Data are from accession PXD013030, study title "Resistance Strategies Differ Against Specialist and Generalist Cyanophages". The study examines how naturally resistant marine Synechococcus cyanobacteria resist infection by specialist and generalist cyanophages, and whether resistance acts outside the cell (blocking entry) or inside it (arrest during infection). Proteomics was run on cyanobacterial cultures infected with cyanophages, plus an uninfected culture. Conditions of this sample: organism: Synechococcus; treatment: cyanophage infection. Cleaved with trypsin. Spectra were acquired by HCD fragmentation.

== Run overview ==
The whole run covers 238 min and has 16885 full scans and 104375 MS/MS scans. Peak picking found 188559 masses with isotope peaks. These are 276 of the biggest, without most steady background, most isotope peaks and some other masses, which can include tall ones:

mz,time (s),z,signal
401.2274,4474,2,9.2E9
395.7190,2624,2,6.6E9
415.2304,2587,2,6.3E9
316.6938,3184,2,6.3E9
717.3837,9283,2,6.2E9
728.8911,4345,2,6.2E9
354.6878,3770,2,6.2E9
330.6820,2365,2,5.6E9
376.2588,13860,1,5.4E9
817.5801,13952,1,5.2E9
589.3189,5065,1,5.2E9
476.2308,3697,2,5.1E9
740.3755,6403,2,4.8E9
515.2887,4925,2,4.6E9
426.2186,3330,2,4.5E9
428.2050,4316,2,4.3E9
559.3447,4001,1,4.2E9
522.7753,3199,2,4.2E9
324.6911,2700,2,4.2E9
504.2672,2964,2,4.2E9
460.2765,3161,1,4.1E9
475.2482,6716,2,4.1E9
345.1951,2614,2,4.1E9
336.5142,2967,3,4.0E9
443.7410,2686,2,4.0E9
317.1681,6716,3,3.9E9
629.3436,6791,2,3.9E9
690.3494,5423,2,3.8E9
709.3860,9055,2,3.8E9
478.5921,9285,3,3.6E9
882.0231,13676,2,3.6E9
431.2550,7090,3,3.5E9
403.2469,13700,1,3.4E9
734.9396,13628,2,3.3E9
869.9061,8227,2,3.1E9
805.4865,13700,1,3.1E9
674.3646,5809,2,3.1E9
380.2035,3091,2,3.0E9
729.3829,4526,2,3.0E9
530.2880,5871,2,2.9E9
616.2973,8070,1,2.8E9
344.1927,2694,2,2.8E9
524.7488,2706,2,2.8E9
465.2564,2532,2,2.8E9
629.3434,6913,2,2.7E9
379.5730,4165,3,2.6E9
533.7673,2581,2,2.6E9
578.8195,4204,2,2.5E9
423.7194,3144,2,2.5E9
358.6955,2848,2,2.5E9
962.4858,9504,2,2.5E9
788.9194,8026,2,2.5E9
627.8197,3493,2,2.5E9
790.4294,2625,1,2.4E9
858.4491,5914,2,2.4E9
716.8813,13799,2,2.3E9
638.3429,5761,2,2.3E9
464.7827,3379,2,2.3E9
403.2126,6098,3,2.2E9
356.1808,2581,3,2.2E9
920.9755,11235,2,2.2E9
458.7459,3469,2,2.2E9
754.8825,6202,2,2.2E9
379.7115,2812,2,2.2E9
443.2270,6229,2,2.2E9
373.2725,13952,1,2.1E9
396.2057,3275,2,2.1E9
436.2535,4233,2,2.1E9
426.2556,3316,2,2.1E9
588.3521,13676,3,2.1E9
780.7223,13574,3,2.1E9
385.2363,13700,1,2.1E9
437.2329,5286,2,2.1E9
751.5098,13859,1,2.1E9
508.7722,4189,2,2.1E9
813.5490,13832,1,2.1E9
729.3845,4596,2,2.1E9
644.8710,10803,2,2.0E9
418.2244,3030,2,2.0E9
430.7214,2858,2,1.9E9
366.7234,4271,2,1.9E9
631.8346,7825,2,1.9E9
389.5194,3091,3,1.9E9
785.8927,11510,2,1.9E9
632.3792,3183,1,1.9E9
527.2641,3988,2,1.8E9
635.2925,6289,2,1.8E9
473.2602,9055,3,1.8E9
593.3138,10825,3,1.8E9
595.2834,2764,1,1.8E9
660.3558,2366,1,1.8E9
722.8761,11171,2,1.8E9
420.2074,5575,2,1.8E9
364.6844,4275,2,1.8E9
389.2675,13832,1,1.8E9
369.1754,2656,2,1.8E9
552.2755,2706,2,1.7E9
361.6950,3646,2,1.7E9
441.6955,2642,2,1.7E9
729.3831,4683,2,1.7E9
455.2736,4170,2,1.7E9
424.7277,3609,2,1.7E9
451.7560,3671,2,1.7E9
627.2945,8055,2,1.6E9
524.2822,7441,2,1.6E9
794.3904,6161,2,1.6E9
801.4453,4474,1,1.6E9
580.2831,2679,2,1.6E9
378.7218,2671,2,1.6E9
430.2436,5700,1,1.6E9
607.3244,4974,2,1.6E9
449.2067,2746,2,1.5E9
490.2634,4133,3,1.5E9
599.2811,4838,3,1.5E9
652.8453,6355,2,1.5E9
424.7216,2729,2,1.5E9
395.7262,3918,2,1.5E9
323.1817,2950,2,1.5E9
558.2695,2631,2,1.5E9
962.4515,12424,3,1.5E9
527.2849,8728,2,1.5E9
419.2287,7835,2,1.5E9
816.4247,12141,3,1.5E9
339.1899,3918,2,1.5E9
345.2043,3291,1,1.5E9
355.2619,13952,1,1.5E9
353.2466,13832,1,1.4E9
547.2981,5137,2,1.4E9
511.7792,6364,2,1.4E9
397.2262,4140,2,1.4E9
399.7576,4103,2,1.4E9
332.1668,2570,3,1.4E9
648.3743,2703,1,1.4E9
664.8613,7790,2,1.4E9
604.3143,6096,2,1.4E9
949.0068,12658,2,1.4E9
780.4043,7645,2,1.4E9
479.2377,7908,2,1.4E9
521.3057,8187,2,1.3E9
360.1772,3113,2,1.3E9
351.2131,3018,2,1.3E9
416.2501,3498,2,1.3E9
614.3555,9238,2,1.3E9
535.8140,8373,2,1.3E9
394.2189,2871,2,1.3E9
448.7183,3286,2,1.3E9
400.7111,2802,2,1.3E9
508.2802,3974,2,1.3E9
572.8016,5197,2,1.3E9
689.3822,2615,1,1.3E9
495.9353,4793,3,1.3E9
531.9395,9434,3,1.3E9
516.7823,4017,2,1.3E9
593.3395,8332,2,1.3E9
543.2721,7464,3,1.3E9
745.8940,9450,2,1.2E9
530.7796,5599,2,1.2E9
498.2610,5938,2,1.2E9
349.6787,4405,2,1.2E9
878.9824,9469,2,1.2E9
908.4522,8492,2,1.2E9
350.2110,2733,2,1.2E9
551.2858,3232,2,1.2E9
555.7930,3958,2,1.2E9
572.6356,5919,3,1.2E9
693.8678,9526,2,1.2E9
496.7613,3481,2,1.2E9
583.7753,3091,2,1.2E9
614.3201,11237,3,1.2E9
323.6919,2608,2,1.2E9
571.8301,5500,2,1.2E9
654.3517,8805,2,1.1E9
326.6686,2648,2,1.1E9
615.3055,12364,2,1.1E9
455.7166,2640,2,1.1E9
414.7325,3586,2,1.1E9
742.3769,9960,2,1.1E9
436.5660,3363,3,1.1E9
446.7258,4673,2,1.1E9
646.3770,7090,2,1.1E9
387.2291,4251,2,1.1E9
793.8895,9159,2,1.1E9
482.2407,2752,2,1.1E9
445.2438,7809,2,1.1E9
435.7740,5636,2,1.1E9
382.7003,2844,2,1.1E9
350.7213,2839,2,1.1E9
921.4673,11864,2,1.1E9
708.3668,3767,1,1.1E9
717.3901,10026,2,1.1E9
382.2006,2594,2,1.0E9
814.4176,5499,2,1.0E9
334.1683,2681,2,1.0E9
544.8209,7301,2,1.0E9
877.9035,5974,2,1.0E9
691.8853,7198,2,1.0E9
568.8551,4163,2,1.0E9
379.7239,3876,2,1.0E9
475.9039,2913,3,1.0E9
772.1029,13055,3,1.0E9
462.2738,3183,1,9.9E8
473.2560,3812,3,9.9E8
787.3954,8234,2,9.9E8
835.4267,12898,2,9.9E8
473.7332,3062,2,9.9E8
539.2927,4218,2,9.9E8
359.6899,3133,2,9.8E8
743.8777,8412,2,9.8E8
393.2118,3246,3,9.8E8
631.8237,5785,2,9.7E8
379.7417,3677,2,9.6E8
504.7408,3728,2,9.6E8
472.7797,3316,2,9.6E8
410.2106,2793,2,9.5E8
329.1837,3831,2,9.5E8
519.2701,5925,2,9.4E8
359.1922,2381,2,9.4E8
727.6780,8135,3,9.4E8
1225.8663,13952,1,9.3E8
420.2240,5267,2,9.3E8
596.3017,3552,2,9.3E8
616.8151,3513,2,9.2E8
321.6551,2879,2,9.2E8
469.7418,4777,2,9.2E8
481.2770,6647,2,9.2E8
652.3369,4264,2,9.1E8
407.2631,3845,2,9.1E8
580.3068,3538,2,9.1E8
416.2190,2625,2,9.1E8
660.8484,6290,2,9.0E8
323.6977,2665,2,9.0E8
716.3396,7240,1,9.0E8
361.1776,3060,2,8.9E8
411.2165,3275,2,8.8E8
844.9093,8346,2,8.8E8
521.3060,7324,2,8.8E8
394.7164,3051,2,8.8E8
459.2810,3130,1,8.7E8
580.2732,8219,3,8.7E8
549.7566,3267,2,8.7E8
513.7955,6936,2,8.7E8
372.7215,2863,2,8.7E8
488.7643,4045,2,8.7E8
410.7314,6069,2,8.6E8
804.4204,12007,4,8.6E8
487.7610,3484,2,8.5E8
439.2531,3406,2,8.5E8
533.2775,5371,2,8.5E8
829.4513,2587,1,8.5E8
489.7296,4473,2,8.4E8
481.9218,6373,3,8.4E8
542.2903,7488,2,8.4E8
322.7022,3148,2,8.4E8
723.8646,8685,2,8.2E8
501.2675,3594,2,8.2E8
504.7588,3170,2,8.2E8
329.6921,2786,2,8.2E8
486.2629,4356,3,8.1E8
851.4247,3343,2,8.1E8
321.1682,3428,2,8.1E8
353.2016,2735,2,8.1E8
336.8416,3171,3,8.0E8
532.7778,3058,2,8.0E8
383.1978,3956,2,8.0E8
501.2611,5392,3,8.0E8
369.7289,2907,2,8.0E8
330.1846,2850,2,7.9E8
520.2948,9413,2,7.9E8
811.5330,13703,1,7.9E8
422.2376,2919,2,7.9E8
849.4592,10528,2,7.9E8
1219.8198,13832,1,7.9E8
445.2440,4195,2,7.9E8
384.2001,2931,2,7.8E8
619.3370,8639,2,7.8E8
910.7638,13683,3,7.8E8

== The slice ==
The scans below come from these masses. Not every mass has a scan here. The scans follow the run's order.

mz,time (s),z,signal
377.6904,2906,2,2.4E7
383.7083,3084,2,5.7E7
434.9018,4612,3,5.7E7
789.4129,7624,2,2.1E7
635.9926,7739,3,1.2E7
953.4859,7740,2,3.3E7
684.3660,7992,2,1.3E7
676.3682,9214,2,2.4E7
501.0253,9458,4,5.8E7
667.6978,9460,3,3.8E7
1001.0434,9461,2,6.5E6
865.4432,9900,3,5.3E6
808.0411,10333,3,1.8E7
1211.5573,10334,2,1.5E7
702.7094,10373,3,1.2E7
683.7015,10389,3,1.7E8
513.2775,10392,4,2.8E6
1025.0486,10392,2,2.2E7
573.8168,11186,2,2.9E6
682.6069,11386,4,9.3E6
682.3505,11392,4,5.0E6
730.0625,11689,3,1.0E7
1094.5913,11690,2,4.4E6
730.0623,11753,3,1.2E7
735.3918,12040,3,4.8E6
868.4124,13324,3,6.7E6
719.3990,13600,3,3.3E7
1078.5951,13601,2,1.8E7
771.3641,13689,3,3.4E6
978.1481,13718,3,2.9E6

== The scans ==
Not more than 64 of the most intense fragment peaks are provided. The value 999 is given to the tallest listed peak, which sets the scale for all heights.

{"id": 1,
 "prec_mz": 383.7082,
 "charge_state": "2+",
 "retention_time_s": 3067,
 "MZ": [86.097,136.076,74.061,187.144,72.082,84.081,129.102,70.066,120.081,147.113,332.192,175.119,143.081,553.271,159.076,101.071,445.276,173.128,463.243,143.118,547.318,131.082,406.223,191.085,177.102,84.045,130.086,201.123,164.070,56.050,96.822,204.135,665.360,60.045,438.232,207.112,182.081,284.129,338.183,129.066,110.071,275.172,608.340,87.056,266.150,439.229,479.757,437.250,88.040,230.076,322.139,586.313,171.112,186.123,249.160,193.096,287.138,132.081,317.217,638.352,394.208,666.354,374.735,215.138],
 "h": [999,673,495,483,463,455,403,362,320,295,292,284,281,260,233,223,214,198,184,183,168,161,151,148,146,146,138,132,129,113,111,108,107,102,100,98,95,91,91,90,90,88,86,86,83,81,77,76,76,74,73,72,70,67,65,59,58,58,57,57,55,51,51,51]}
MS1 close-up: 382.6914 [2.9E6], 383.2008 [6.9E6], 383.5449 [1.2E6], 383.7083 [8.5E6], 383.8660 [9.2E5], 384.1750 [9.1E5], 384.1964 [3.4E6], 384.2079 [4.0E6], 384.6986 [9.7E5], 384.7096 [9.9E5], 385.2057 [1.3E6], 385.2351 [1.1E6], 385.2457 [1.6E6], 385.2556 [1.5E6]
Peak annotations: y1 +K 147.11; y2 +G 204.14; y3 +A 275.17; y4 +G 332.19; y5 +L 445.28; y6 +Y 608.34; y7 +G 665.36; b2 +TG 159.08; b3 +Y 322.14; y1-H2O 129.10; y1-NH3 130.09; y2-H2O 186.12; a1 74.06; a2 131.08; Imm-K-NH3 84.08; Imm-L/I 86.10; Imm-Y 136.08
Ranked matches:
1. TGYLGAGK (confidence 0.99)

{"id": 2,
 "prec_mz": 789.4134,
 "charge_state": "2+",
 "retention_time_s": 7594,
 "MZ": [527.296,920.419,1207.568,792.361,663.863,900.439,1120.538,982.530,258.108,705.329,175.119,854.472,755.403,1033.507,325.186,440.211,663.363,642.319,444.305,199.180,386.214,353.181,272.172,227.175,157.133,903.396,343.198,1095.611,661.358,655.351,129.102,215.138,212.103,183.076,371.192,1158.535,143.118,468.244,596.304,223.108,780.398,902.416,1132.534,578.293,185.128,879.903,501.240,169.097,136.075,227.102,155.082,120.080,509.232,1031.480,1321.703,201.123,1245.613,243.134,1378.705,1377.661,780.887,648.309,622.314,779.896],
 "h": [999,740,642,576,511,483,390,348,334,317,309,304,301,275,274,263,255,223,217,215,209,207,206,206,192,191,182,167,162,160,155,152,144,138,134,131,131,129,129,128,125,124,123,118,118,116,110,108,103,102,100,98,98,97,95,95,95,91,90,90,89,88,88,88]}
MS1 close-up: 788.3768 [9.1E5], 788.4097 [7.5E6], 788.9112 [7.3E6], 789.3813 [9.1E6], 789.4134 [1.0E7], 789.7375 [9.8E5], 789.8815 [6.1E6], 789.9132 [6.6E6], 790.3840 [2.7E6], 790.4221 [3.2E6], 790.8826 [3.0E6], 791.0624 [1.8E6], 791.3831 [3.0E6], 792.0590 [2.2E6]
Peak annotations: y1 +R 175.12; y5 527.30; y6 +D 642.32; y7 +I 755.40; y8 +V 854.47; y9 +Q 982.53; y10 +L 1095.61; y12 +PE 1321.70; y12++ 661.36; b7 596.30; b7-H2O 578.29; internal-PSPA 353.18; internal-PELQ 468.24
Ranked matches:
1. GAAGPELQVIDPSPAR (confidence 0.90)
Another precursor seems to contribute: EAGLSSIQSGFDNPR/2 at m/z 789.38, with b3 258.11; y2 272.17; b4 371.19; y3 386.21; y4 501.24; y5 648.31; y6 705.33; y7 792.36; y8 920.42; y9 1033.51; y10 1120.54; y11 1207.57

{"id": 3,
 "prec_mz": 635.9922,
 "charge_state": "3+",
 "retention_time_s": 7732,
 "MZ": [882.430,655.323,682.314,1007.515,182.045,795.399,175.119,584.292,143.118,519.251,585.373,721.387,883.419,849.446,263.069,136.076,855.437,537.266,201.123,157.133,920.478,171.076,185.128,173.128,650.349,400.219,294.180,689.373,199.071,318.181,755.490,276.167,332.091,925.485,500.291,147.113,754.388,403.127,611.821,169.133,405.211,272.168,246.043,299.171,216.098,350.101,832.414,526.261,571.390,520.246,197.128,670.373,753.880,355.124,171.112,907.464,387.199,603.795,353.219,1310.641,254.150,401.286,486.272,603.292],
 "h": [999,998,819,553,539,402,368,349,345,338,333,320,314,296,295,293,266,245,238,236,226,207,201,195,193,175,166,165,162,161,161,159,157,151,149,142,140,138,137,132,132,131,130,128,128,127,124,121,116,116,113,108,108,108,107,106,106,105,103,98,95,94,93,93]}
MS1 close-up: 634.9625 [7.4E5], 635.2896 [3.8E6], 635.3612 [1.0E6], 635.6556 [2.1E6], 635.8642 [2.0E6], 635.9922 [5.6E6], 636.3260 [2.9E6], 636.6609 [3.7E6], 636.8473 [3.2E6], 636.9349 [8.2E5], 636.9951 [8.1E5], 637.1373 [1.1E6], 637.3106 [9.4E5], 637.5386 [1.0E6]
Peak annotations: y1 +R 175.12; y2 +T 276.17; y3 +E 405.21; y4 +N 519.25; y5 +Y 682.31; y6 +L 795.40; y7 +S 882.43; y12 1310.64; y14++ +PV 753.88; b2 +AL 185.13; b3 +N 299.17; b4 +T 400.22; y3-H2O 387.20; b10-H2O 907.46; b11-NH3 1007.52; a2 157.13; internal-TGG 216.10; internal-PVTGGN 526.26; Imm-Y 136.08; y14++ isotope 754.39
Ranked matches:
1. ALNTPVTGGNVSLYNETR (confidence 0.99)

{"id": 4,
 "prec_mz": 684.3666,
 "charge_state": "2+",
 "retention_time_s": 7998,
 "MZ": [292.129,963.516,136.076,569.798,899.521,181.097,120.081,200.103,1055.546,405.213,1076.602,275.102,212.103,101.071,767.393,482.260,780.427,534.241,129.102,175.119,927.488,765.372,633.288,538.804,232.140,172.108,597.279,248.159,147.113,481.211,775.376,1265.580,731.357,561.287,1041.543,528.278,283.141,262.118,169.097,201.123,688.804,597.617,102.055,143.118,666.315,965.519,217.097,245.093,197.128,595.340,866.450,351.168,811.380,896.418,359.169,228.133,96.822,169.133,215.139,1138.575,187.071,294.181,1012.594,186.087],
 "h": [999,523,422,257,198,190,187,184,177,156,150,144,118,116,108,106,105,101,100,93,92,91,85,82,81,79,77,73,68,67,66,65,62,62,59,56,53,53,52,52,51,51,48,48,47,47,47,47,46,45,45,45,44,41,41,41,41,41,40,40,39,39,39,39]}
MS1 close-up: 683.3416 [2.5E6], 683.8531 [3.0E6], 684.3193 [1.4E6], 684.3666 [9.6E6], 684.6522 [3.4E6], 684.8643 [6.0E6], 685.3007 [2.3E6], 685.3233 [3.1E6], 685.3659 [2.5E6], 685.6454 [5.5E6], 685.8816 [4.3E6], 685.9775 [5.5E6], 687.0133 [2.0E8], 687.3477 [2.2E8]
Peak annotations: y1 +K 147.11; y3 +M[Oxidation]G 351.17; y7 767.39; y9 +PV 963.52; y9++ 482.26; y10 +L 1076.60; y10++ 538.80; b2 +YQ 292.13; b3 +L 405.21; y1-H2O 129.10; y9-CH4SO 899.52; b2-NH3 275.10; internal-PV-CO 169.13; internal-PV 197.13; internal-VT 201.12; internal-TL 215.14; Imm-Q 101.07; Imm-Y 136.08
Ranked matches:
1. YQLPVTTTLM[Oxidation]GK (confidence 0.99)

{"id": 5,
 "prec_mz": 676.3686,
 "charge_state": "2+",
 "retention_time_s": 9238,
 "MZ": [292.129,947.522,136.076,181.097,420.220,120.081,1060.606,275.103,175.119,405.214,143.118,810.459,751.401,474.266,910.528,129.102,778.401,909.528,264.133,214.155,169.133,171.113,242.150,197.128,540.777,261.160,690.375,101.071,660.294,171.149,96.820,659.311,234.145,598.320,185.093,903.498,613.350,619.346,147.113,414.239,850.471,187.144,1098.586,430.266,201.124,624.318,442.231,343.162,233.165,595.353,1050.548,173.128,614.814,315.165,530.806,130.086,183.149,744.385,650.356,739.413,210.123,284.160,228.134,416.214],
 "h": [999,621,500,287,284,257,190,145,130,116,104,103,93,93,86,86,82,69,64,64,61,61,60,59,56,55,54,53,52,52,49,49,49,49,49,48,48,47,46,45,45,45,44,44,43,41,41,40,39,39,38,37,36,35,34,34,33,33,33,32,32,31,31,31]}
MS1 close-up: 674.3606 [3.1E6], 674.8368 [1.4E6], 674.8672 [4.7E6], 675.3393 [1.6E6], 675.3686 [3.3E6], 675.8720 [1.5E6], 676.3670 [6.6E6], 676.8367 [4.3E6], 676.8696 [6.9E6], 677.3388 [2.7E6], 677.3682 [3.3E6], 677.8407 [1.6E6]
Against scan 4, the neutral mass is about 16.00 Da lighter. Shared peaks include scan 4's b2, b3 and y1. Shifted by that mass, divided by the ion's charge: that scan's y7 to 751.40, y9 to 947.52, y9++ to 474.27, y10 to 1060.61, y10++ to 530.81.
Peak annotations: y1 +K 147.11; y6 650.36; y7 +T 751.40; y8 +V 850.47; y9 +P 947.52; y9++ 474.27; y10 +L 1060.61; y10++ 530.81; b2 +YQ 292.13; b3 +L 405.21; y1-H2O 129.10; y1-NH3 130.09; b2-NH3 275.10; a2 264.13; internal-PV-CO 169.13; internal-VT-CO 173.13; internal-PV 197.13; internal-VT 201.12; internal-QL-CO 214.16; internal-QL 242.15; Imm-Q 101.07; Imm-Y 136.08
Ranked matches:
1. YQLPVTTTLMGK (confidence 0.99)

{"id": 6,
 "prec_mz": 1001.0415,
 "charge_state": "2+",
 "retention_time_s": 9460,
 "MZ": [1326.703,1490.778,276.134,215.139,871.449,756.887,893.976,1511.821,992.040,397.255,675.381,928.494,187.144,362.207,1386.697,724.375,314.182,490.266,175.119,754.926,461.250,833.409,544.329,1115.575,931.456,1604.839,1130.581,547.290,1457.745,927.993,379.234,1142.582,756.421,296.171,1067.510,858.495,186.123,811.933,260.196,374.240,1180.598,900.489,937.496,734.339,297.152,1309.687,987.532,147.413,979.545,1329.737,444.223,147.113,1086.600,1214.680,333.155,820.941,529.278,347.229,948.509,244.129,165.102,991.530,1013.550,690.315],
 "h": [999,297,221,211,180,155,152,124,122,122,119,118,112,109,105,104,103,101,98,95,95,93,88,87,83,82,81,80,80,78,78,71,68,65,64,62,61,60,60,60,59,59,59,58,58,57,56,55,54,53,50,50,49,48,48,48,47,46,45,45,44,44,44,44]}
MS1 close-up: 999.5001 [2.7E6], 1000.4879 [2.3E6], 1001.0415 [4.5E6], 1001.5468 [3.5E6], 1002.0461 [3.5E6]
Peak annotations: y1 +K 147.11; y2 +L 260.20; y3 +S 347.23; y8 858.50; y9 +E 987.53; y10 +V 1086.60; y11 +K 1214.68; y12 +D 1329.74; b9 1013.55; b10 +E 1142.58; parent-H2O++ 991.53; parent-NH3++ 992.04
Ranked matches:
1. LAQNMLDKVEPLEATSLK selected as M+1 (confidence 0.90)

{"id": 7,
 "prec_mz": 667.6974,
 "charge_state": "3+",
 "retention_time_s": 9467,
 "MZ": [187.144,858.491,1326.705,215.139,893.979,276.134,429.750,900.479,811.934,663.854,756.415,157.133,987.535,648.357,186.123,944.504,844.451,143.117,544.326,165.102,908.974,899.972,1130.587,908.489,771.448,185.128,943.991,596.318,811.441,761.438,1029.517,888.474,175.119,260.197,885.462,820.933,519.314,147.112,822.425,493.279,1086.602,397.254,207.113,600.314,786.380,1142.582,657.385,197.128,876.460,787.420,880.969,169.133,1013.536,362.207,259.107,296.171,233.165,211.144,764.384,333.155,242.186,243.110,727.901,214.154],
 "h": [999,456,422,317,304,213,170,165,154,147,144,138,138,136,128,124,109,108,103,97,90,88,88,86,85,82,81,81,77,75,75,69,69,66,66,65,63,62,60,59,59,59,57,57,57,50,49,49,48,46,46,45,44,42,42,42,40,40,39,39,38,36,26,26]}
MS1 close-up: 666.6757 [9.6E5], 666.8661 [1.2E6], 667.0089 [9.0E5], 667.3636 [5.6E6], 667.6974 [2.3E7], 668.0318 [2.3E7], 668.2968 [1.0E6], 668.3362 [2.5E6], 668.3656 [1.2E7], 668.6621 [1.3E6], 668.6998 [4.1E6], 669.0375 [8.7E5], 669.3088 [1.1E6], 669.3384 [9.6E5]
Peak annotations: y1 +K 147.11; y2 +L 260.20; y5 +ATS 519.31; y6 +E 648.36; y7 +L 761.44; y8 +P 858.49; y8++ 429.75; y9 +E 987.54; y10 +V 1086.60; y14++ 787.42; y15++ +N 844.45; y16++ +Q 908.49; y17++ +A 943.99; b2 +LA 185.13; b7 786.38; b9 +KV 1013.54; b10 +E 1142.58; y2-H2O 242.19; y16-NH3++ 899.97; a2 157.13; y16-NH3++ isotope 900.48
Ranked matches:
1. LAQNMLDKVEPLEATSLK selected as M+1 (confidence 0.99)

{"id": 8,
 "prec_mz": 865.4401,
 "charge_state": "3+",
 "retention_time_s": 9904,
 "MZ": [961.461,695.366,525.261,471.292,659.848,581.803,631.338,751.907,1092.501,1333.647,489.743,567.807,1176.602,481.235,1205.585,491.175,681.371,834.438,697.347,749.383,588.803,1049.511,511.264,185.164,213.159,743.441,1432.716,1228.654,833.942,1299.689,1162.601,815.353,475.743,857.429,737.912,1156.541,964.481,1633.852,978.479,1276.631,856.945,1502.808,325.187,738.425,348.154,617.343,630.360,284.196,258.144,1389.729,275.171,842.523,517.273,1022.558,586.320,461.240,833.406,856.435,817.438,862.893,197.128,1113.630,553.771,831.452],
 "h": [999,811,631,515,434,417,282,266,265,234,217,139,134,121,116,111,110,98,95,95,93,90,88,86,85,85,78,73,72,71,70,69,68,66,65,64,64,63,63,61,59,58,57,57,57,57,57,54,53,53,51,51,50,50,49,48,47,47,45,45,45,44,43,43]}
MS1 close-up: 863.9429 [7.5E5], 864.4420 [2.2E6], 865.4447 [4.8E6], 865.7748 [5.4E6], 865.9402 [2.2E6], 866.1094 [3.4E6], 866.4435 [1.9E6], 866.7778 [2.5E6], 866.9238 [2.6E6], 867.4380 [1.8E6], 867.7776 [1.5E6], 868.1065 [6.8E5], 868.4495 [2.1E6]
Peak annotations: y2 +QK 275.17; y4 +PV 471.29; y5 +D 586.32; y6 +Y 749.38; y8 +PD 961.46; y8++ 481.24; y9 +M 1092.50; y10 +L 1205.59; y11 +A 1276.63; y12 +G 1333.65; y13 +V 1432.72; b2 +LV 213.16; b3 +A 284.20; b9 978.48; b9++ 489.74; b10 +A 1049.51; b10++ 525.26; b11 +L 1162.60; b11++ 581.80; b12++ +V 631.34; b13++ +G 659.85; b14 +A 1389.73; b14++ 695.37; b15 +L 1502.81; b15++ 751.91; b16 +M 1633.85; y2-NH3 258.14; b17-H2O++ 856.95; a2 185.16; internal-PV 197.13; internal-PVQ 325.19; internal-PDYD 491.18
Ranked matches:
1. LVAYHEAGHALVGALMPDYDPVQK (confidence 0.99)

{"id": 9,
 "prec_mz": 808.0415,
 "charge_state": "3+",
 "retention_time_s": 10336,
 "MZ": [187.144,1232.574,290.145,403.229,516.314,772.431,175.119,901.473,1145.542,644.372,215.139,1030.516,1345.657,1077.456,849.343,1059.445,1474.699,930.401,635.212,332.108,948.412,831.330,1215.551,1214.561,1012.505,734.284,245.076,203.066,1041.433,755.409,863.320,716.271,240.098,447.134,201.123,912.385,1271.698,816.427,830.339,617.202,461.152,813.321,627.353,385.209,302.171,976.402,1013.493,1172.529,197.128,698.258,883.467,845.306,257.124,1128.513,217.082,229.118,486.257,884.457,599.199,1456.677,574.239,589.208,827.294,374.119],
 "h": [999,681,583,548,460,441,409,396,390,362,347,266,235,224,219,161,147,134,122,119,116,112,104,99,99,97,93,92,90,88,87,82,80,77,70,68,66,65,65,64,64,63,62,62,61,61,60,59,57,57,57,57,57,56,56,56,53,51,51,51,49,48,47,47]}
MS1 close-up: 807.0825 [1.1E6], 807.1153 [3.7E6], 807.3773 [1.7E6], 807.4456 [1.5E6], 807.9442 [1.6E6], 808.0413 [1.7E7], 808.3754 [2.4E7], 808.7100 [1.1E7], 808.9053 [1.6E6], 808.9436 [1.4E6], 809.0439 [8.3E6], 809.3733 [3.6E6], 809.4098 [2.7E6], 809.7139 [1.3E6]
Peak annotations: y1 +R 175.12; y2 +D 290.15; y3 +L 403.23; y4 +L 516.31; y5 +Q 644.37; y6 +Q 772.43; y7 +E 901.47; y8 +E 1030.52; y9 +D 1145.54; y10 +S 1232.57; y11 +L 1345.66; y12 +E 1474.70; b2 +TI 215.14; b3 +S 302.17; b8 849.34; b9 +V 948.41; b10 +E 1077.46; y6-NH3 755.41; y7-H2O 883.47; y8-H2O 1012.51; y8-NH3 1013.49; y9-NH3 1128.51; y10-H2O 1214.56; y10-NH3 1215.55; y12-H2O 1456.68; b2-H2O 197.13; b4-H2O 385.21; b5-H2O 486.26; b8-H2O 831.33; b9-H2O 930.40; b10-H2O 1059.45; b11-H2O 1172.53; a2 187.14; internal-IS 201.12; internal-SD 203.07; internal-TD 217.08; internal-VE 229.12; internal-DE 245.08; internal-QQ 257.12; internal-TDD 332.11; internal-DEE 374.12; internal-TDDD 447.13; internal-SDEE 461.15
Ranked matches:
1. TISTTDDDVELSDEEQQLLDR (confidence 0.99)

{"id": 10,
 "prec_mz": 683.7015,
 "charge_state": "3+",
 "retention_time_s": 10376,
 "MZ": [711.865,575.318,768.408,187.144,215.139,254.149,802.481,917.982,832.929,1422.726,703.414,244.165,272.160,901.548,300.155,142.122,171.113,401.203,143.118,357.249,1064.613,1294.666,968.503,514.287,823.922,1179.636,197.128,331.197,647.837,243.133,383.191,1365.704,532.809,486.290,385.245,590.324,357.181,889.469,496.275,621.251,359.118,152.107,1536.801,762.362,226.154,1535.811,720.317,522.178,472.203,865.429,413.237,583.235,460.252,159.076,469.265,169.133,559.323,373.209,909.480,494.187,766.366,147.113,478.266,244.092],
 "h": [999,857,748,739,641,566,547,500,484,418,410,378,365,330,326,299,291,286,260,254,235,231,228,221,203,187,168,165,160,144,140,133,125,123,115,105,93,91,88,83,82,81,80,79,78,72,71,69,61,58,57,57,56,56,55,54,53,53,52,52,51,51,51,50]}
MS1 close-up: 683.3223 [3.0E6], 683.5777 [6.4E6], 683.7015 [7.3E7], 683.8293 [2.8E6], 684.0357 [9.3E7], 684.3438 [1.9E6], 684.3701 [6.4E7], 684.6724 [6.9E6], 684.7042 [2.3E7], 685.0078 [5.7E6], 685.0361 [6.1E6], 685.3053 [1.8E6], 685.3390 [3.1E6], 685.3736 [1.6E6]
Peak annotations: y1 +K 147.11; y2 +P 244.17; y3 +S 331.20; y4 +F 478.27; y5 +P 575.32; y6 +K 703.41; y7 +V 802.48; y8 +V 901.55; y9 +Y 1064.61; y9++ 532.81; y10 +D 1179.64; y10++ 590.32; y11 +D 1294.67; y11++ 647.84; y12 +A 1365.70; y13 +G 1422.73; y13++ 711.87; y14 +L 1535.81; y14++ 768.41; y15++ +E 832.93; y16++ +L 889.47; y17++ +G 917.98; y18++ +T 968.50; b2 +IT 215.14; b3 +G 272.16; b4 +L 385.25; b5 +E 514.29; y2-H2O 226.15; y4-H2O 460.25; y15-H2O++ 823.92; b2-H2O 197.13; b3-H2O 254.15; b5-H2O 496.28; a2 187.14; a4 357.25; a5 486.29; internal-GL-CO 143.12; internal-TG 159.08; internal-GL 171.11; internal-LE 243.13; internal-GAD 244.09; internal-GLE 300.16; internal-GADD 359.12; internal-TGLE 401.20; internal-GLEL 413.24; y14 isotope 1536.80
Ranked matches:
1. ITGLELGADDYVVKPFSPK (confidence 0.99)

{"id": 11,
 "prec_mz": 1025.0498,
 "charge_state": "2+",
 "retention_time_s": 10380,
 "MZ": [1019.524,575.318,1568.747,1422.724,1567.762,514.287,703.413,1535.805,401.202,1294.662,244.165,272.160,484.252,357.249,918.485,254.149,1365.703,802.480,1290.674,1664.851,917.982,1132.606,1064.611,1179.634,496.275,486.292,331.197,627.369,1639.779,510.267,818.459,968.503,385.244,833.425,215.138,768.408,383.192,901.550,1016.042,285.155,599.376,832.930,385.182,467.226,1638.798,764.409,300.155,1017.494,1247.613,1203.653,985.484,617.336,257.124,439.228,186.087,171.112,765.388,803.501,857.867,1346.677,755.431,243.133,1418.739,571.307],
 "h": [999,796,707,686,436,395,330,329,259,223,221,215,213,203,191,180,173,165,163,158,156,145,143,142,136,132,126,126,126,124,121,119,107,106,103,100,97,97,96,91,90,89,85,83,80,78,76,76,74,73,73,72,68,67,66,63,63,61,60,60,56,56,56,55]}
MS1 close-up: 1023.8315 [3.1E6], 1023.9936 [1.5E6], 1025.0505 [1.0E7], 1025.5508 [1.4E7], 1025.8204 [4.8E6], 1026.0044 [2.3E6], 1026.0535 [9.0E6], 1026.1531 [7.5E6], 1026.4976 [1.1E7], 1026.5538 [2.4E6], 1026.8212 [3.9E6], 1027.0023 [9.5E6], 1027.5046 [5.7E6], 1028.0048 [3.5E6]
The same neutral mass as scan 10, in a different charge state and at about the same time. The peaks in common include that scan's y11, y12, y13, y14, y14++, y15++, y17++ and y18++.
Peak annotations: y2 +PK 244.17; y3 +S 331.20; y5 +PF 575.32; y6 +K 703.41; y7 +V 802.48; y8 +V 901.55; y9 +Y 1064.61; y10 +D 1179.63; y11 +D 1294.66; y12 +A 1365.70; y13 +G 1422.72; y14 +L 1535.81; y14++ 768.41; y15 +E 1664.85; y15++ 832.93; y17++ +GL 917.98; y18++ +T 968.50; b2 +IT 215.14; b3 +G 272.16; b4 +L 385.24; b5 +E 514.29; b6 +L 627.37; b8 +GA 755.43; b10 +DD 985.48; b12 +YV 1247.61; b13 +V 1346.68; b3-H2O 254.15; b5-H2O 496.28; a4 357.25; a5 486.29; a6 599.38; parent-H2O++ 1016.04; internal-GL 171.11; internal-LE 243.13; internal-GLE 300.16; internal-TGLE 401.20; y15++ isotope 833.43; y17++ isotope 918.49
Ranked matches:
1. ITGLELGADDYVVKPFSPK (confidence 0.99)

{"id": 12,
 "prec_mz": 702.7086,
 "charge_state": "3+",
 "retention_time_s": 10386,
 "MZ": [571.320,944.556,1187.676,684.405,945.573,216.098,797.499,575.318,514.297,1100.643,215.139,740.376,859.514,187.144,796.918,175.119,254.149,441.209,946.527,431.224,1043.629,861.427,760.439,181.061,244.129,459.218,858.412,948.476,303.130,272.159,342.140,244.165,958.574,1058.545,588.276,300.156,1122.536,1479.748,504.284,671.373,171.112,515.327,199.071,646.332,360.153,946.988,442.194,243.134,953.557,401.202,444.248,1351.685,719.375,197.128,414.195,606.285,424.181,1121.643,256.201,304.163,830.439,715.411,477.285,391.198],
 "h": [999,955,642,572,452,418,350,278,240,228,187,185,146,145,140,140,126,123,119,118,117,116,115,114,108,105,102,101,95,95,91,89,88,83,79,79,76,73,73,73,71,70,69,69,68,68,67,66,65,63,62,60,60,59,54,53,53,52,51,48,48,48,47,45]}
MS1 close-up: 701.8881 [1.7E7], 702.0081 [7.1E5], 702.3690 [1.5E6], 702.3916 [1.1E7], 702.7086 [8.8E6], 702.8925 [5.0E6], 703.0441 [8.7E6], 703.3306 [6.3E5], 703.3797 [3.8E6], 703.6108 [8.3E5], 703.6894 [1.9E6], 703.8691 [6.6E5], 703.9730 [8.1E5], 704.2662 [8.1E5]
Compared with scan 11, the neutral mass is about 57.02 Da heavier. Shared peaks include that scan's b2, b3, y2 and y5. Shifted by that mass: scan 11's y6 to 760.44, y7 to 859.51, y8 to 958.57, y9 to 1121.64, y11 to 1351.69.
Peak annotations: y2 +PK 244.17; y5 +PFS 575.32; y6 +K[Carbamidomethyl] 760.44; y7 +V 859.51; y8 +V 958.57; y9 +Y 1121.64; y11 +DD 1351.69; y13 +GA 1479.75; y13++ 740.38; y14++ +L 796.92; y15++ +E 861.43; b2 +IT 215.14; b3 +G 272.16; b2-H2O 197.13; b3-H2O 254.15; a2 187.14; internal-GLE 300.16; internal-TGLE 401.20
Ranked matches:
1. ITGLELGADDYVVK[Carbamidomethyl]PFSPK (confidence 0.90)

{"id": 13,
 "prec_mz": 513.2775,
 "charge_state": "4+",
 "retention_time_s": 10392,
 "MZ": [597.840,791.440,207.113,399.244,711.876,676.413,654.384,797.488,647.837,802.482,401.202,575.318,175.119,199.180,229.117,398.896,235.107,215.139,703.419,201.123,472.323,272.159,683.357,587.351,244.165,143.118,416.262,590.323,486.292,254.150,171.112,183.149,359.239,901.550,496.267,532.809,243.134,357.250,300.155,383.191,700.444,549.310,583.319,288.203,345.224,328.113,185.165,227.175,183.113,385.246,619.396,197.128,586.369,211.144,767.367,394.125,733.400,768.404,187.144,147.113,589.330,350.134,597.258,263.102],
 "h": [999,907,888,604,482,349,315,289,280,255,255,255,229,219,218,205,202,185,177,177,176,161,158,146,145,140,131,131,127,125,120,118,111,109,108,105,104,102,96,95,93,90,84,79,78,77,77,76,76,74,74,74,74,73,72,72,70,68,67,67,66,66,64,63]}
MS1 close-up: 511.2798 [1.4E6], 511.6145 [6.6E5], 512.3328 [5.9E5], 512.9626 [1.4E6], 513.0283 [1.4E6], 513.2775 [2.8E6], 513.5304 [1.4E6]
Peak annotations: y1 +K 147.11; y2 +P 244.17; y5 +PFS 575.32; y6 +K 703.42; y7 +V 802.48; y8 +V 901.55; y9++ +Y 532.81; y10++ +D 590.32; y11++ +D 647.84; y12++ +A 683.36; y14++ +LG 768.40; b2 +IT 215.14; b3 +G 272.16; b4 +L 385.25; b2-H2O 197.13; b3-H2O 254.15; a2 187.14; a4 357.25; internal-GLE 300.16; internal-DDY 394.13; internal-TGLE 401.20
Ranked matches:
1. ITGLELGADDYVVKPFSPK selected as M+1 (confidence 0.99)

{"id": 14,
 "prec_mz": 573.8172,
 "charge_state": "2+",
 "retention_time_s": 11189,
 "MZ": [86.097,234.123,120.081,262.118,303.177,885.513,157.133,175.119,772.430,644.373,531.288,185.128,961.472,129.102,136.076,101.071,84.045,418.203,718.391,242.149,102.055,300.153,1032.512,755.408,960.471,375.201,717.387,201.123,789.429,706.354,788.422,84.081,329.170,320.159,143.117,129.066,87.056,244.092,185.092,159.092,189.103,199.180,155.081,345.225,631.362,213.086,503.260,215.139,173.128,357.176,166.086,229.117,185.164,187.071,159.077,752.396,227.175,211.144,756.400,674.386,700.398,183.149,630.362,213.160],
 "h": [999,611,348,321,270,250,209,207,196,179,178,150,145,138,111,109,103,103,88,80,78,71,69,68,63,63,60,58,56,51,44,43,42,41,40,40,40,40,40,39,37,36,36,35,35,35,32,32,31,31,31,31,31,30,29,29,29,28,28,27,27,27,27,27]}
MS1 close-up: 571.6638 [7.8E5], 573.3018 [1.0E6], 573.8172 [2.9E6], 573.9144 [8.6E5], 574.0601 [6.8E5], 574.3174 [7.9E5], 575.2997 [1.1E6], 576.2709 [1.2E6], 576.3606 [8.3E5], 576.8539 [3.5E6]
Peak annotations: y1 +R 175.12; y2 +Q 303.18; y3 +D 418.20; y4 +L 531.29; y5 +L 644.37; y6 +Q 772.43; y7 +L 885.51; b2 +[Carbamidomethyl]-GF 262.12; b3 +L 375.20; b4 +Q 503.26; y6-NH3 755.41; a1 87.06; a2 234.12; internal-LL-CO 199.18; internal-LD-CO 201.12; internal-LL 227.18; internal-LD 229.12; internal-LQ 242.15; internal-DQ 244.09; internal-LDQ 357.18; Imm-Q-NH3 84.05; Imm-L/I 86.10; Imm-Q 101.07; Imm-F 120.08
Ranked matches:
1. [Carbamidomethyl]-GFLQLLDQR (confidence 0.70)

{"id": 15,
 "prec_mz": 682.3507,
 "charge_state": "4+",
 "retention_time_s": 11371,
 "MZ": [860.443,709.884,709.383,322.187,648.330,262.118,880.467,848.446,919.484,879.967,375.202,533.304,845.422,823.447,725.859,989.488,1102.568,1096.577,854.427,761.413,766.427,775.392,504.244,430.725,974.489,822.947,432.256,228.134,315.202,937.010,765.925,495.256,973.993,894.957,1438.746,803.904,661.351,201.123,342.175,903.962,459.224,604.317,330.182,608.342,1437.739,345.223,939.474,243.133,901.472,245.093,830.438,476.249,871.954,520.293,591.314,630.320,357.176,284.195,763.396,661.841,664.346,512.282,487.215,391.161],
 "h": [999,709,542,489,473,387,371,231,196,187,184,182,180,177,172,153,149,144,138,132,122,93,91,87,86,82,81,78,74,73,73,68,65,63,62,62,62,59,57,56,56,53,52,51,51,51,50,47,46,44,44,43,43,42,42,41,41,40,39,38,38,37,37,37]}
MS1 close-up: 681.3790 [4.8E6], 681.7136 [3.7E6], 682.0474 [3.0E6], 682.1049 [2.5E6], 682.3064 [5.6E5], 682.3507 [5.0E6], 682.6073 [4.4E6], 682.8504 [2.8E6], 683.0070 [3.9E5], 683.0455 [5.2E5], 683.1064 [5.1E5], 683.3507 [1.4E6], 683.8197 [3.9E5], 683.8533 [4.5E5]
Peak annotations: y3 +GIR 345.22; y4 +S 432.26; y5 +T 533.30; y6 +D 648.33; y7 +I 761.41; y8 +S 848.45; y9 +A 919.48; b9++ 604.32; b11++ +NE 725.86; b12++ +V 775.39; b13++ +G 803.90; b14++ +T 854.43; b15++ +V 903.96; b16++ +A 939.47; y6-H2O 630.32; y8-H2O 830.44; y9-H2O 901.47; y11-NH3 1102.57; b14-H2O++ 845.42; b15-H2O++ 894.96; b17-H2O++ 973.99; b17-NH3++ 974.49; internal-FNE 391.16
Ranked matches:
1. IKRPESYWFNEVGTVASIDTSGIR selected as M+1 (confidence 0.99)

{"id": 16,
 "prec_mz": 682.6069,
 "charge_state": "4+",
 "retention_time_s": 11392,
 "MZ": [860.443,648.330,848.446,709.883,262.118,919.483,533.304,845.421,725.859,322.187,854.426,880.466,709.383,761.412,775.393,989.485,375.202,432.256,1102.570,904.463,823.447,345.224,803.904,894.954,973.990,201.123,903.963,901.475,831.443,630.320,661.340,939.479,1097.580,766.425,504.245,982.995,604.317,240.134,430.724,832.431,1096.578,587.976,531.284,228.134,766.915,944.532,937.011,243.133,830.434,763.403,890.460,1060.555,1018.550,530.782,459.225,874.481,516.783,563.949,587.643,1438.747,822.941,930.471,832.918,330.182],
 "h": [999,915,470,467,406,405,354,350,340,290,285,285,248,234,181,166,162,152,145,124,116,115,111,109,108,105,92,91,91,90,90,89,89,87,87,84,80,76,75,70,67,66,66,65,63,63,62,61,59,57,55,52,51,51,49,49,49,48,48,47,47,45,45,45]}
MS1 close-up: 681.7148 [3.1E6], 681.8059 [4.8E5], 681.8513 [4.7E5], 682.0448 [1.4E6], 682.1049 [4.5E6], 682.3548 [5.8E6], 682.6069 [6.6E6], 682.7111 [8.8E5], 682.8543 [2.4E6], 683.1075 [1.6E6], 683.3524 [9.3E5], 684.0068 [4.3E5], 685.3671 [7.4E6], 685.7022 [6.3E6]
Peak annotations: y3 +GIR 345.22; y4 +S 432.26; y5 +T 533.30; y6 +D 648.33; y7 +I 761.41; y8 +S 848.45; y9 +A 919.48; y10 +V 1018.55; b7 874.48; b8 +W 1060.56; b8++ 530.78; b9++ +F 604.32; b10++ +N 661.34; b11++ +E 725.86; b12++ +V 775.39; b13++ +G 803.90; b14++ +T 854.43; b15++ +V 903.96; b16++ +A 939.48; b17++ +S 983.00; y6-H2O 630.32; y8-H2O 830.43; y9-H2O 901.48; y11-NH3 1102.57; b14-H2O++ 845.42; b15-H2O++ 894.95; b16-H2O++ 930.47; b17-H2O++ 973.99; internal-TV 201.12; internal-FN 262.12; b8++ isotope 531.28; y8-H2O isotope 831.44; b15++ isotope 904.46
Ranked matches:
1. IKRPESYWFNEVGTVASIDTSGIR selected as M+2 (confidence 0.99)

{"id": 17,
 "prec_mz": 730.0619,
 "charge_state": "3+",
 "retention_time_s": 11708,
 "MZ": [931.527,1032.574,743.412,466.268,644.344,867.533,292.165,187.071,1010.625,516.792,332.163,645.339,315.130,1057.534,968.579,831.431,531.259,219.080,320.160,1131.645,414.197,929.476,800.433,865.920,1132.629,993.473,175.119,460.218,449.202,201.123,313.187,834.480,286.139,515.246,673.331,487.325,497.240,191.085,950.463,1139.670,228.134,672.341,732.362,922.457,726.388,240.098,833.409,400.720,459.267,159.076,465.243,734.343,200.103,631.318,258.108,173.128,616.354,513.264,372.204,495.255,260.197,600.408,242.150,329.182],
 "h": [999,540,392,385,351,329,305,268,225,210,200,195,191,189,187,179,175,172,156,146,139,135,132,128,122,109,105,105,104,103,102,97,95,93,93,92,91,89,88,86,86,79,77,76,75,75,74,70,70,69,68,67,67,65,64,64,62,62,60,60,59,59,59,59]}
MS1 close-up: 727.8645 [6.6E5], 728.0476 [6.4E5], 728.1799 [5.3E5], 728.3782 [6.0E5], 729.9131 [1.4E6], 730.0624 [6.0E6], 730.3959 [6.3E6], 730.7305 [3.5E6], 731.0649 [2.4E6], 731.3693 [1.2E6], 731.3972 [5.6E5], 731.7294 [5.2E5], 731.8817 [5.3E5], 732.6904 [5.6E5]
Peak annotations: y2 +LK 260.20; y4 +NL 487.33; y5 +L 600.41; y7 +SM[Oxidation] 834.48; y8 +P 931.53; y8++ 466.27; y9 +T 1032.57; y9++ 516.79; y10 +V 1131.65; b2 +M[Oxidation]A 219.08; b3 +L 332.16; b4 +Q 460.22; b5 +A 531.26; b6 +L 644.34; b7 +V 743.41; b8 +G 800.43; b9 +E 929.48; b10 +Q 1057.53; y8-CH4SO 867.53; y9-CH4SO 968.58; b7-NH3 726.39; a2 191.09; internal-GE-CO 159.08; internal-VT-CO 173.13; internal-GE 187.07; internal-QA 200.10; internal-VT 201.12; internal-QV 228.13; internal-EQ-H2O 240.10; internal-LQ 242.15; internal-EQ 258.11; internal-VGE 286.14; internal-ALQ 313.19; internal-GEQ 315.13; internal-QVT 329.18; internal-VGEQ 414.20; internal-PSM[Oxidation]LNL 672.34
Ranked matches:
1. M[Oxidation]ALQALVGEQVTPSM[Oxidation]LNLLK (confidence 0.99)

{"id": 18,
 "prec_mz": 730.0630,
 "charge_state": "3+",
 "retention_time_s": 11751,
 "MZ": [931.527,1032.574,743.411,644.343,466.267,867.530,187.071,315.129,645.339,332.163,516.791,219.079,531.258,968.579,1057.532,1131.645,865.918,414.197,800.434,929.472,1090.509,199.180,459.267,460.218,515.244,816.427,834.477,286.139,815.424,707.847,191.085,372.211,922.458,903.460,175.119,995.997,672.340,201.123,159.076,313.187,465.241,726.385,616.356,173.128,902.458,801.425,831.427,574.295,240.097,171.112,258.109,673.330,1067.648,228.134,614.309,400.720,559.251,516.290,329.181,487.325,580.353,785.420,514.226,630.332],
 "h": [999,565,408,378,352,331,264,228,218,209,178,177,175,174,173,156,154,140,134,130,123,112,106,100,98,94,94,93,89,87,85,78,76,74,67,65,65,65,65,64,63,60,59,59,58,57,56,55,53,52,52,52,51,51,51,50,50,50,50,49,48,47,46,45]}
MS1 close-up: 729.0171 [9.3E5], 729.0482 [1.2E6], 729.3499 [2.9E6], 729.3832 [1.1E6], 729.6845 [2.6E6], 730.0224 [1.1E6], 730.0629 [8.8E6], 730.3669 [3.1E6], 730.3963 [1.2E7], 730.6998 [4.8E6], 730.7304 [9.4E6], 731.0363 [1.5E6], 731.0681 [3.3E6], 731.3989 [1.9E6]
The same precursor as scan 17. The peaks in common include that scan's b10, y4, y7, y8, y8++, y9, y9++ and y10.
Peak annotations: y4 487.33; y7 +SM[Oxidation]L 834.48; y8 +P 931.53; y8++ 466.27; y9 +T 1032.57; y9++ 516.79; y10 +V 1131.65; b2 +M[Oxidation]A 219.08; b3 +L 332.16; b4 +Q 460.22; b5 +A 531.26; b6 +L 644.34; b7 +V 743.41; b8 +G 800.43; b9 +E 929.47; b10 +Q 1057.53; y8-CH4SO 867.53; y9-CH4SO 968.58; y10-CH4SO 1067.65; b5-NH3 514.23; b7-NH3 726.39; a2 191.09; internal-GE-CO 159.08; internal-VT-CO 173.13; internal-GE 187.07; internal-VT 201.12; internal-QV 228.13; internal-EQ-H2O 240.10; internal-EQ 258.11; internal-VGE 286.14; internal-ALQ 313.19; internal-GEQ 315.13; internal-QVT 329.18; internal-VGEQ 414.20; internal-PSM[Oxidation]LN 559.25; internal-PSM[Oxidation]LNL 672.34
Ranked matches:
1. M[Oxidation]ALQALVGEQVTPSM[Oxidation]LNLLK (confidence 0.99)

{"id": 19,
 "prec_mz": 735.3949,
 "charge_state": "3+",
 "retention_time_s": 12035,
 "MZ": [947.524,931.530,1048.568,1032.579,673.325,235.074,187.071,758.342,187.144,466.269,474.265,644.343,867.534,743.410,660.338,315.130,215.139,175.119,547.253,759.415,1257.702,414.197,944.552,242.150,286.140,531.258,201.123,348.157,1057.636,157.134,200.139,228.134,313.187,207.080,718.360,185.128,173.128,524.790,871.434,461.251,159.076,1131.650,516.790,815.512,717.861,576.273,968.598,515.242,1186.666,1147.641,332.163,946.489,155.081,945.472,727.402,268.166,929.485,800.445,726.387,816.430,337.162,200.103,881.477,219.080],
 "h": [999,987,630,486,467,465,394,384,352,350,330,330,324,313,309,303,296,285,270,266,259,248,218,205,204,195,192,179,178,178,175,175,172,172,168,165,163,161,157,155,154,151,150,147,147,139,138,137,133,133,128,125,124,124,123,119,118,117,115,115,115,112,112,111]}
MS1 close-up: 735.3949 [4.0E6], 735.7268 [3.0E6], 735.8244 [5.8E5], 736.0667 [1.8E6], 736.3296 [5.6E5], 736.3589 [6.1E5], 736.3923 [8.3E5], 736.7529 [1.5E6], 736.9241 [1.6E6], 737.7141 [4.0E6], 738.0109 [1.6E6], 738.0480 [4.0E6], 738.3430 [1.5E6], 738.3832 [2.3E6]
Against scan 18, this peptide measures about 16.00 Da heavier. Shared peaks include that scan's b2, b3, b5, b6, b7 and b9. Shifted by that mass, divided by the ion's charge: scan 18's y8 to 947.52, y8++ to 474.27, y9 to 1048.57, y9++ to 524.79, y10 to 1147.64.
Peak annotations: y3++ +LLK 187.14; y8 947.52; y8++ 474.27; y9 +T 1048.57; y9++ 524.79; y10 +V 1147.64; b2 +M[Oxidation]A 219.08; b3 +L 332.16; b5 +QA 531.26; b6 +L 644.34; b7 +V 743.41; b9 +GE 929.49; b2-CH4SO 155.08; b3-CH4SO 268.17; b7-NH3 726.39; internal-VGE 286.14; internal-ALQ 313.19; internal-GEQ 315.13; internal-VGEQ 414.20
Ranked matches:
1. M[Oxidation]ALQALVGEQVTPSM[Dioxidation]LNLLK (confidence 0.80)

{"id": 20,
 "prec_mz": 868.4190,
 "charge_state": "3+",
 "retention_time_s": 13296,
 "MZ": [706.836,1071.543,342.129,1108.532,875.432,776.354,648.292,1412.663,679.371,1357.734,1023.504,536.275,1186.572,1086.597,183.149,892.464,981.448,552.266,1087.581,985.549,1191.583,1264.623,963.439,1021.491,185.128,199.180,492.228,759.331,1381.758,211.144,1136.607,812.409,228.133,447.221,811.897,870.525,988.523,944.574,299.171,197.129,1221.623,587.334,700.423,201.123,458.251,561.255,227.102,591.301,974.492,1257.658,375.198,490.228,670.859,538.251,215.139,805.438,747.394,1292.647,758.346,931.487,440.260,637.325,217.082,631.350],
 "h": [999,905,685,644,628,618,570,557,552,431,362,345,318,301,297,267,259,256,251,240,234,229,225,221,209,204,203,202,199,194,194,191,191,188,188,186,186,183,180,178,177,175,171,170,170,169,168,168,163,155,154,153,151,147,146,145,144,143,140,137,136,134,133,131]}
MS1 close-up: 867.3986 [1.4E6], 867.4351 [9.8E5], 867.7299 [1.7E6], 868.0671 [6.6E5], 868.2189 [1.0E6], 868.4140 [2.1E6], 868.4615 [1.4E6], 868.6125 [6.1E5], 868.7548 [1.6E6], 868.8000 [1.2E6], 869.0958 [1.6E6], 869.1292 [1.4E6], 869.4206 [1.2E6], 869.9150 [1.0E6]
Peak annotations: y3 +AER 375.20; y4 +D 490.23; y5 +A 561.26; y6 +S 648.29; y7 +Q 776.35; y8 +V 875.43; y9 +V 974.49; y10 +P 1071.54; y10++ 536.28; y11 +D 1186.57; y13 +PE 1412.66; y13++ 706.84; y15++ +PL 811.90; b8 981.45; b10 +PL 1191.58; y7-H2O 758.35; y7-NH3 759.33; b8-H2O 963.44; internal-PED 342.13; internal-PEDPV 538.25; internal-PLPED 552.27
Ranked matches:
1. WSSIC[Carbamidomethyl]SFLPLPEDPVVQSADAER (confidence 0.99)

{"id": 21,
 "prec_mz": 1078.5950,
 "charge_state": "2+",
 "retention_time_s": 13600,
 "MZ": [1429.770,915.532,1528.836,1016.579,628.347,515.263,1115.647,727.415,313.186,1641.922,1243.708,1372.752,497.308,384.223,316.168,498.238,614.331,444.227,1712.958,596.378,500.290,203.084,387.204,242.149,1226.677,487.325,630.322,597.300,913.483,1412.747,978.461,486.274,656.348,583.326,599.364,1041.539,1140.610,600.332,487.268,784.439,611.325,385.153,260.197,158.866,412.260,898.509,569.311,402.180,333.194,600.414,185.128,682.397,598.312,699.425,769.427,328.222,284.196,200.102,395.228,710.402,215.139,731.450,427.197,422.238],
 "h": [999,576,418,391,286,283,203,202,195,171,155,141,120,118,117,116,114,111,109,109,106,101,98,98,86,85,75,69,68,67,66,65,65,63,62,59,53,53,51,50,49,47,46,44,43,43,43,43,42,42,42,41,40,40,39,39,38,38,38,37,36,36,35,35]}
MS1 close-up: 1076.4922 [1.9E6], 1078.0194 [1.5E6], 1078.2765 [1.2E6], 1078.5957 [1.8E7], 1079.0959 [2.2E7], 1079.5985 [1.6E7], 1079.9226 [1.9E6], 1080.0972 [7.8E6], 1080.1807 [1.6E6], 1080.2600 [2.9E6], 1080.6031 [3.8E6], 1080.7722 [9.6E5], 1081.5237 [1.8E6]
Peak annotations: y2 +LK 260.20; y4 +NL 487.33; y6 +ML 731.45; y8 +PS 915.53; y9 +T 1016.58; y10 +V 1115.65; y11 +Q 1243.71; y12 +E 1372.75; y13 +G 1429.77; y14 +V 1528.84; y15 +L 1641.92; y16 +A 1712.96; b2 +MA 203.08; b3 +L 316.17; b4 +Q 444.23; b5 +A 515.26; b6 +L 628.35; b7 +V 727.42; b8 +G 784.44; b9 +E 913.48; b10 +Q 1041.54; b11 +V 1140.61; y8-NH3 898.51; y11-NH3 1226.68; y13-NH3 1412.75; b4-NH3 427.20; b5-NH3 498.24; b6-NH3 611.33; a5 487.27; a7 699.43; internal-AL 185.13; internal-QA 200.10; internal-LQ 242.15; internal-ALV 284.20; internal-ALQ 313.19; internal-ALQA 384.22; internal-PSMLNL 656.35
Ranked matches:
1. MALQALVGEQVTPSMLNLLK (confidence 0.99)

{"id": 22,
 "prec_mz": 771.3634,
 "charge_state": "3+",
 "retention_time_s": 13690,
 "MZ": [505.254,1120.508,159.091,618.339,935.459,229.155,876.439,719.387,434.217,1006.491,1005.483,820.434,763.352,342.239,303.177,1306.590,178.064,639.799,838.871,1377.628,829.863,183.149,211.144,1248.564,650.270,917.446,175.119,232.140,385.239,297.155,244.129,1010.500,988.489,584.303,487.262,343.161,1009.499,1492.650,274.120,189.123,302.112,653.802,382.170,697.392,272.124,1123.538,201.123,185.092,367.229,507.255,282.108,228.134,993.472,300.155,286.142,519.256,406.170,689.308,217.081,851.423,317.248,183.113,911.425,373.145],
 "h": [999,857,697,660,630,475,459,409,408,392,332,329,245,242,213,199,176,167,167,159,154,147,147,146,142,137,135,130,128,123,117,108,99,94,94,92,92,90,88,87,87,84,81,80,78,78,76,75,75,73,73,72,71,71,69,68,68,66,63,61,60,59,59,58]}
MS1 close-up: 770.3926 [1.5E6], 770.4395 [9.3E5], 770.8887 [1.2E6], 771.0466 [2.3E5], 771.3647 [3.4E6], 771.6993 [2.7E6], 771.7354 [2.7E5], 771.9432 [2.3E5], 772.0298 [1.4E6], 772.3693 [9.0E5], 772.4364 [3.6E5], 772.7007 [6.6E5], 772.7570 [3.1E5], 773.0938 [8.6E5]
Peak annotations: y1 +R 175.12; y2 +G 232.14; y3 +A 303.18; y4 +M 434.22; y5 +A 505.25; y6 +L 618.34; y7 +T 719.39; y8 +T 820.43; y9 +D 935.46; y10 +A 1006.49; b4 382.17; b6 +MH 650.27; b7 +L 763.35; b8 +I 876.44; b9 +E 1005.48; b10 +D 1120.51; b11 +W 1306.59; b11++ 653.80; b12 +A 1377.63; b13 +D 1492.65; y9-H2O 917.45; y10-H2O 988.49; b15-H2O++ 838.87; internal-DT 217.08; internal-AMA 274.12; internal-DW 302.11; Imm-W 159.09
Ranked matches:
1. [Gln->pyro-Glu]-QAAQMHLIEDWADTTLAMAGR (confidence 0.99)

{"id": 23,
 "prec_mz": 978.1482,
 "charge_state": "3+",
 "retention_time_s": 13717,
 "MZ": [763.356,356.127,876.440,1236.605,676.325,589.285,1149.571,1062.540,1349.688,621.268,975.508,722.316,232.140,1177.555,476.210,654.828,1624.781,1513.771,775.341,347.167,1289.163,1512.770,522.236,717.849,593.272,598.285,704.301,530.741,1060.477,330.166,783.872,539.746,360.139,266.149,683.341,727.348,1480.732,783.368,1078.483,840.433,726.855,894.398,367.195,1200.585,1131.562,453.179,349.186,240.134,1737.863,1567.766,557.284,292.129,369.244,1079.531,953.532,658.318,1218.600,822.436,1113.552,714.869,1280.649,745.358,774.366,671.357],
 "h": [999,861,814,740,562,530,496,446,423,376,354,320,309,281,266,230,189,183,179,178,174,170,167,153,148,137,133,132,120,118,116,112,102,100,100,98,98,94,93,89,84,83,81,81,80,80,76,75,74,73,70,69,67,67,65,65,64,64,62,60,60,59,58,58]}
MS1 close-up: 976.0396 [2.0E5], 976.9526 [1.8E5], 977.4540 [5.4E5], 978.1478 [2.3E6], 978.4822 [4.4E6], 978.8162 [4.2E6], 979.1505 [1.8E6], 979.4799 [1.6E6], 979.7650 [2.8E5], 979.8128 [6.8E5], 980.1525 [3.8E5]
Peak annotations: y2 +GR 232.14; y3 +D 347.17; y4 +E 476.21; y6 +SL 676.33; y7 +S 763.36; y8 +L 876.44; y9 +V 975.51; y10 +S 1062.54; y11 +S 1149.57; y12 +S 1236.61; y13 +L 1349.69; y14 +M 1480.73; y15 +S 1567.77; y16 +G 1624.78; y17 +L 1737.86; y26++ 1289.16; b3 +[Gln->pyro-Glu]-QPM[Oxidation] 356.13; b4 +P 453.18; b6 +PA 621.27; b7 +T 722.32; b9 +AT 894.40; y6-H2O 658.32; y11-H2O 1131.56; y12-H2O 1218.60; y26-NH3++ 1280.65; b3-CH4SO 292.13; b7-H2O 704.30; b8-H2O 775.34; b11-H2O 1078.48; b12-H2O 1177.56; a6 593.27; internal-PPA 266.15; internal-SLE 330.17; internal-PPAT 367.20
Ranked matches:
1. [Gln->pyro-Glu]-QPM[Oxidation]PPATATTTVLGSMLSSSVLSSLEDGR (confidence 0.99)

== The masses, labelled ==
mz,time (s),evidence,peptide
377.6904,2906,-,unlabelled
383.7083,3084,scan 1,TGYLGAGK
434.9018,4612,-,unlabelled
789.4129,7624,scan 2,GAAGPELQVIDPSPAR
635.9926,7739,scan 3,ALNTPVTGGNVSLYNETR
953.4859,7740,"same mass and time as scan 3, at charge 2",ALNTPVTGGNVSLYNETR
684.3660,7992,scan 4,YQLPVTTTLM[Oxidation]GK
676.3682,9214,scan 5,YQLPVTTTLMGK
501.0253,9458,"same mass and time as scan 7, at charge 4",LAQNMLDKVEPLEATSLK selected as M+1
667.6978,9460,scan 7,LAQNMLDKVEPLEATSLK selected as M+1
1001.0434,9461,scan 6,LAQNMLDKVEPLEATSLK selected as M+1
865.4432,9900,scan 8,LVAYHEAGHALVGALMPDYDPVQK
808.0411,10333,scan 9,TISTTDDDVELSDEEQQLLDR
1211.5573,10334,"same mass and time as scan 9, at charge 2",TISTTDDDVELSDEEQQLLDR
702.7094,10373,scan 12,ITGLELGADDYVVK[Carbamidomethyl]PFSPK
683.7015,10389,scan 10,ITGLELGADDYVVKPFSPK
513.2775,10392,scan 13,ITGLELGADDYVVKPFSPK selected as M+1
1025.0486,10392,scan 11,ITGLELGADDYVVKPFSPK
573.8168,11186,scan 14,[Carbamidomethyl]-GFLQLLDQR (uncertain)
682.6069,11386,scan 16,IKRPESYWFNEVGTVASIDTSGIR selected as M+2
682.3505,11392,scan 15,IKRPESYWFNEVGTVASIDTSGIR selected as M+1
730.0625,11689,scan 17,M[Oxidation]ALQALVGEQVTPSM[Oxidation]LNLLK
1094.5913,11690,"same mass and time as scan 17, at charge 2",M[Oxidation]ALQALVGEQVTPSM[Oxidation]LNLLK
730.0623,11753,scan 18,M[Oxidation]ALQALVGEQVTPSM[Oxidation]LNLLK
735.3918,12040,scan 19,M[Oxidation]ALQALVGEQVTPSM[Dioxidation]LNLLK (uncertain)
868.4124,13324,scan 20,WSSIC[Carbamidomethyl]SFLPLPEDPVVQSADAER
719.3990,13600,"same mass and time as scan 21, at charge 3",MALQALVGEQVTPSMLNLLK
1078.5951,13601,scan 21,MALQALVGEQVTPSMLNLLK
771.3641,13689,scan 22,[Gln->pyro-Glu]-QAAQMHLIEDWADTTLAMAGR
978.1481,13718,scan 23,[Gln->pyro-Glu]-QPM[Oxidation]PPATATTTVLGSMLSSSVLSSLEDGR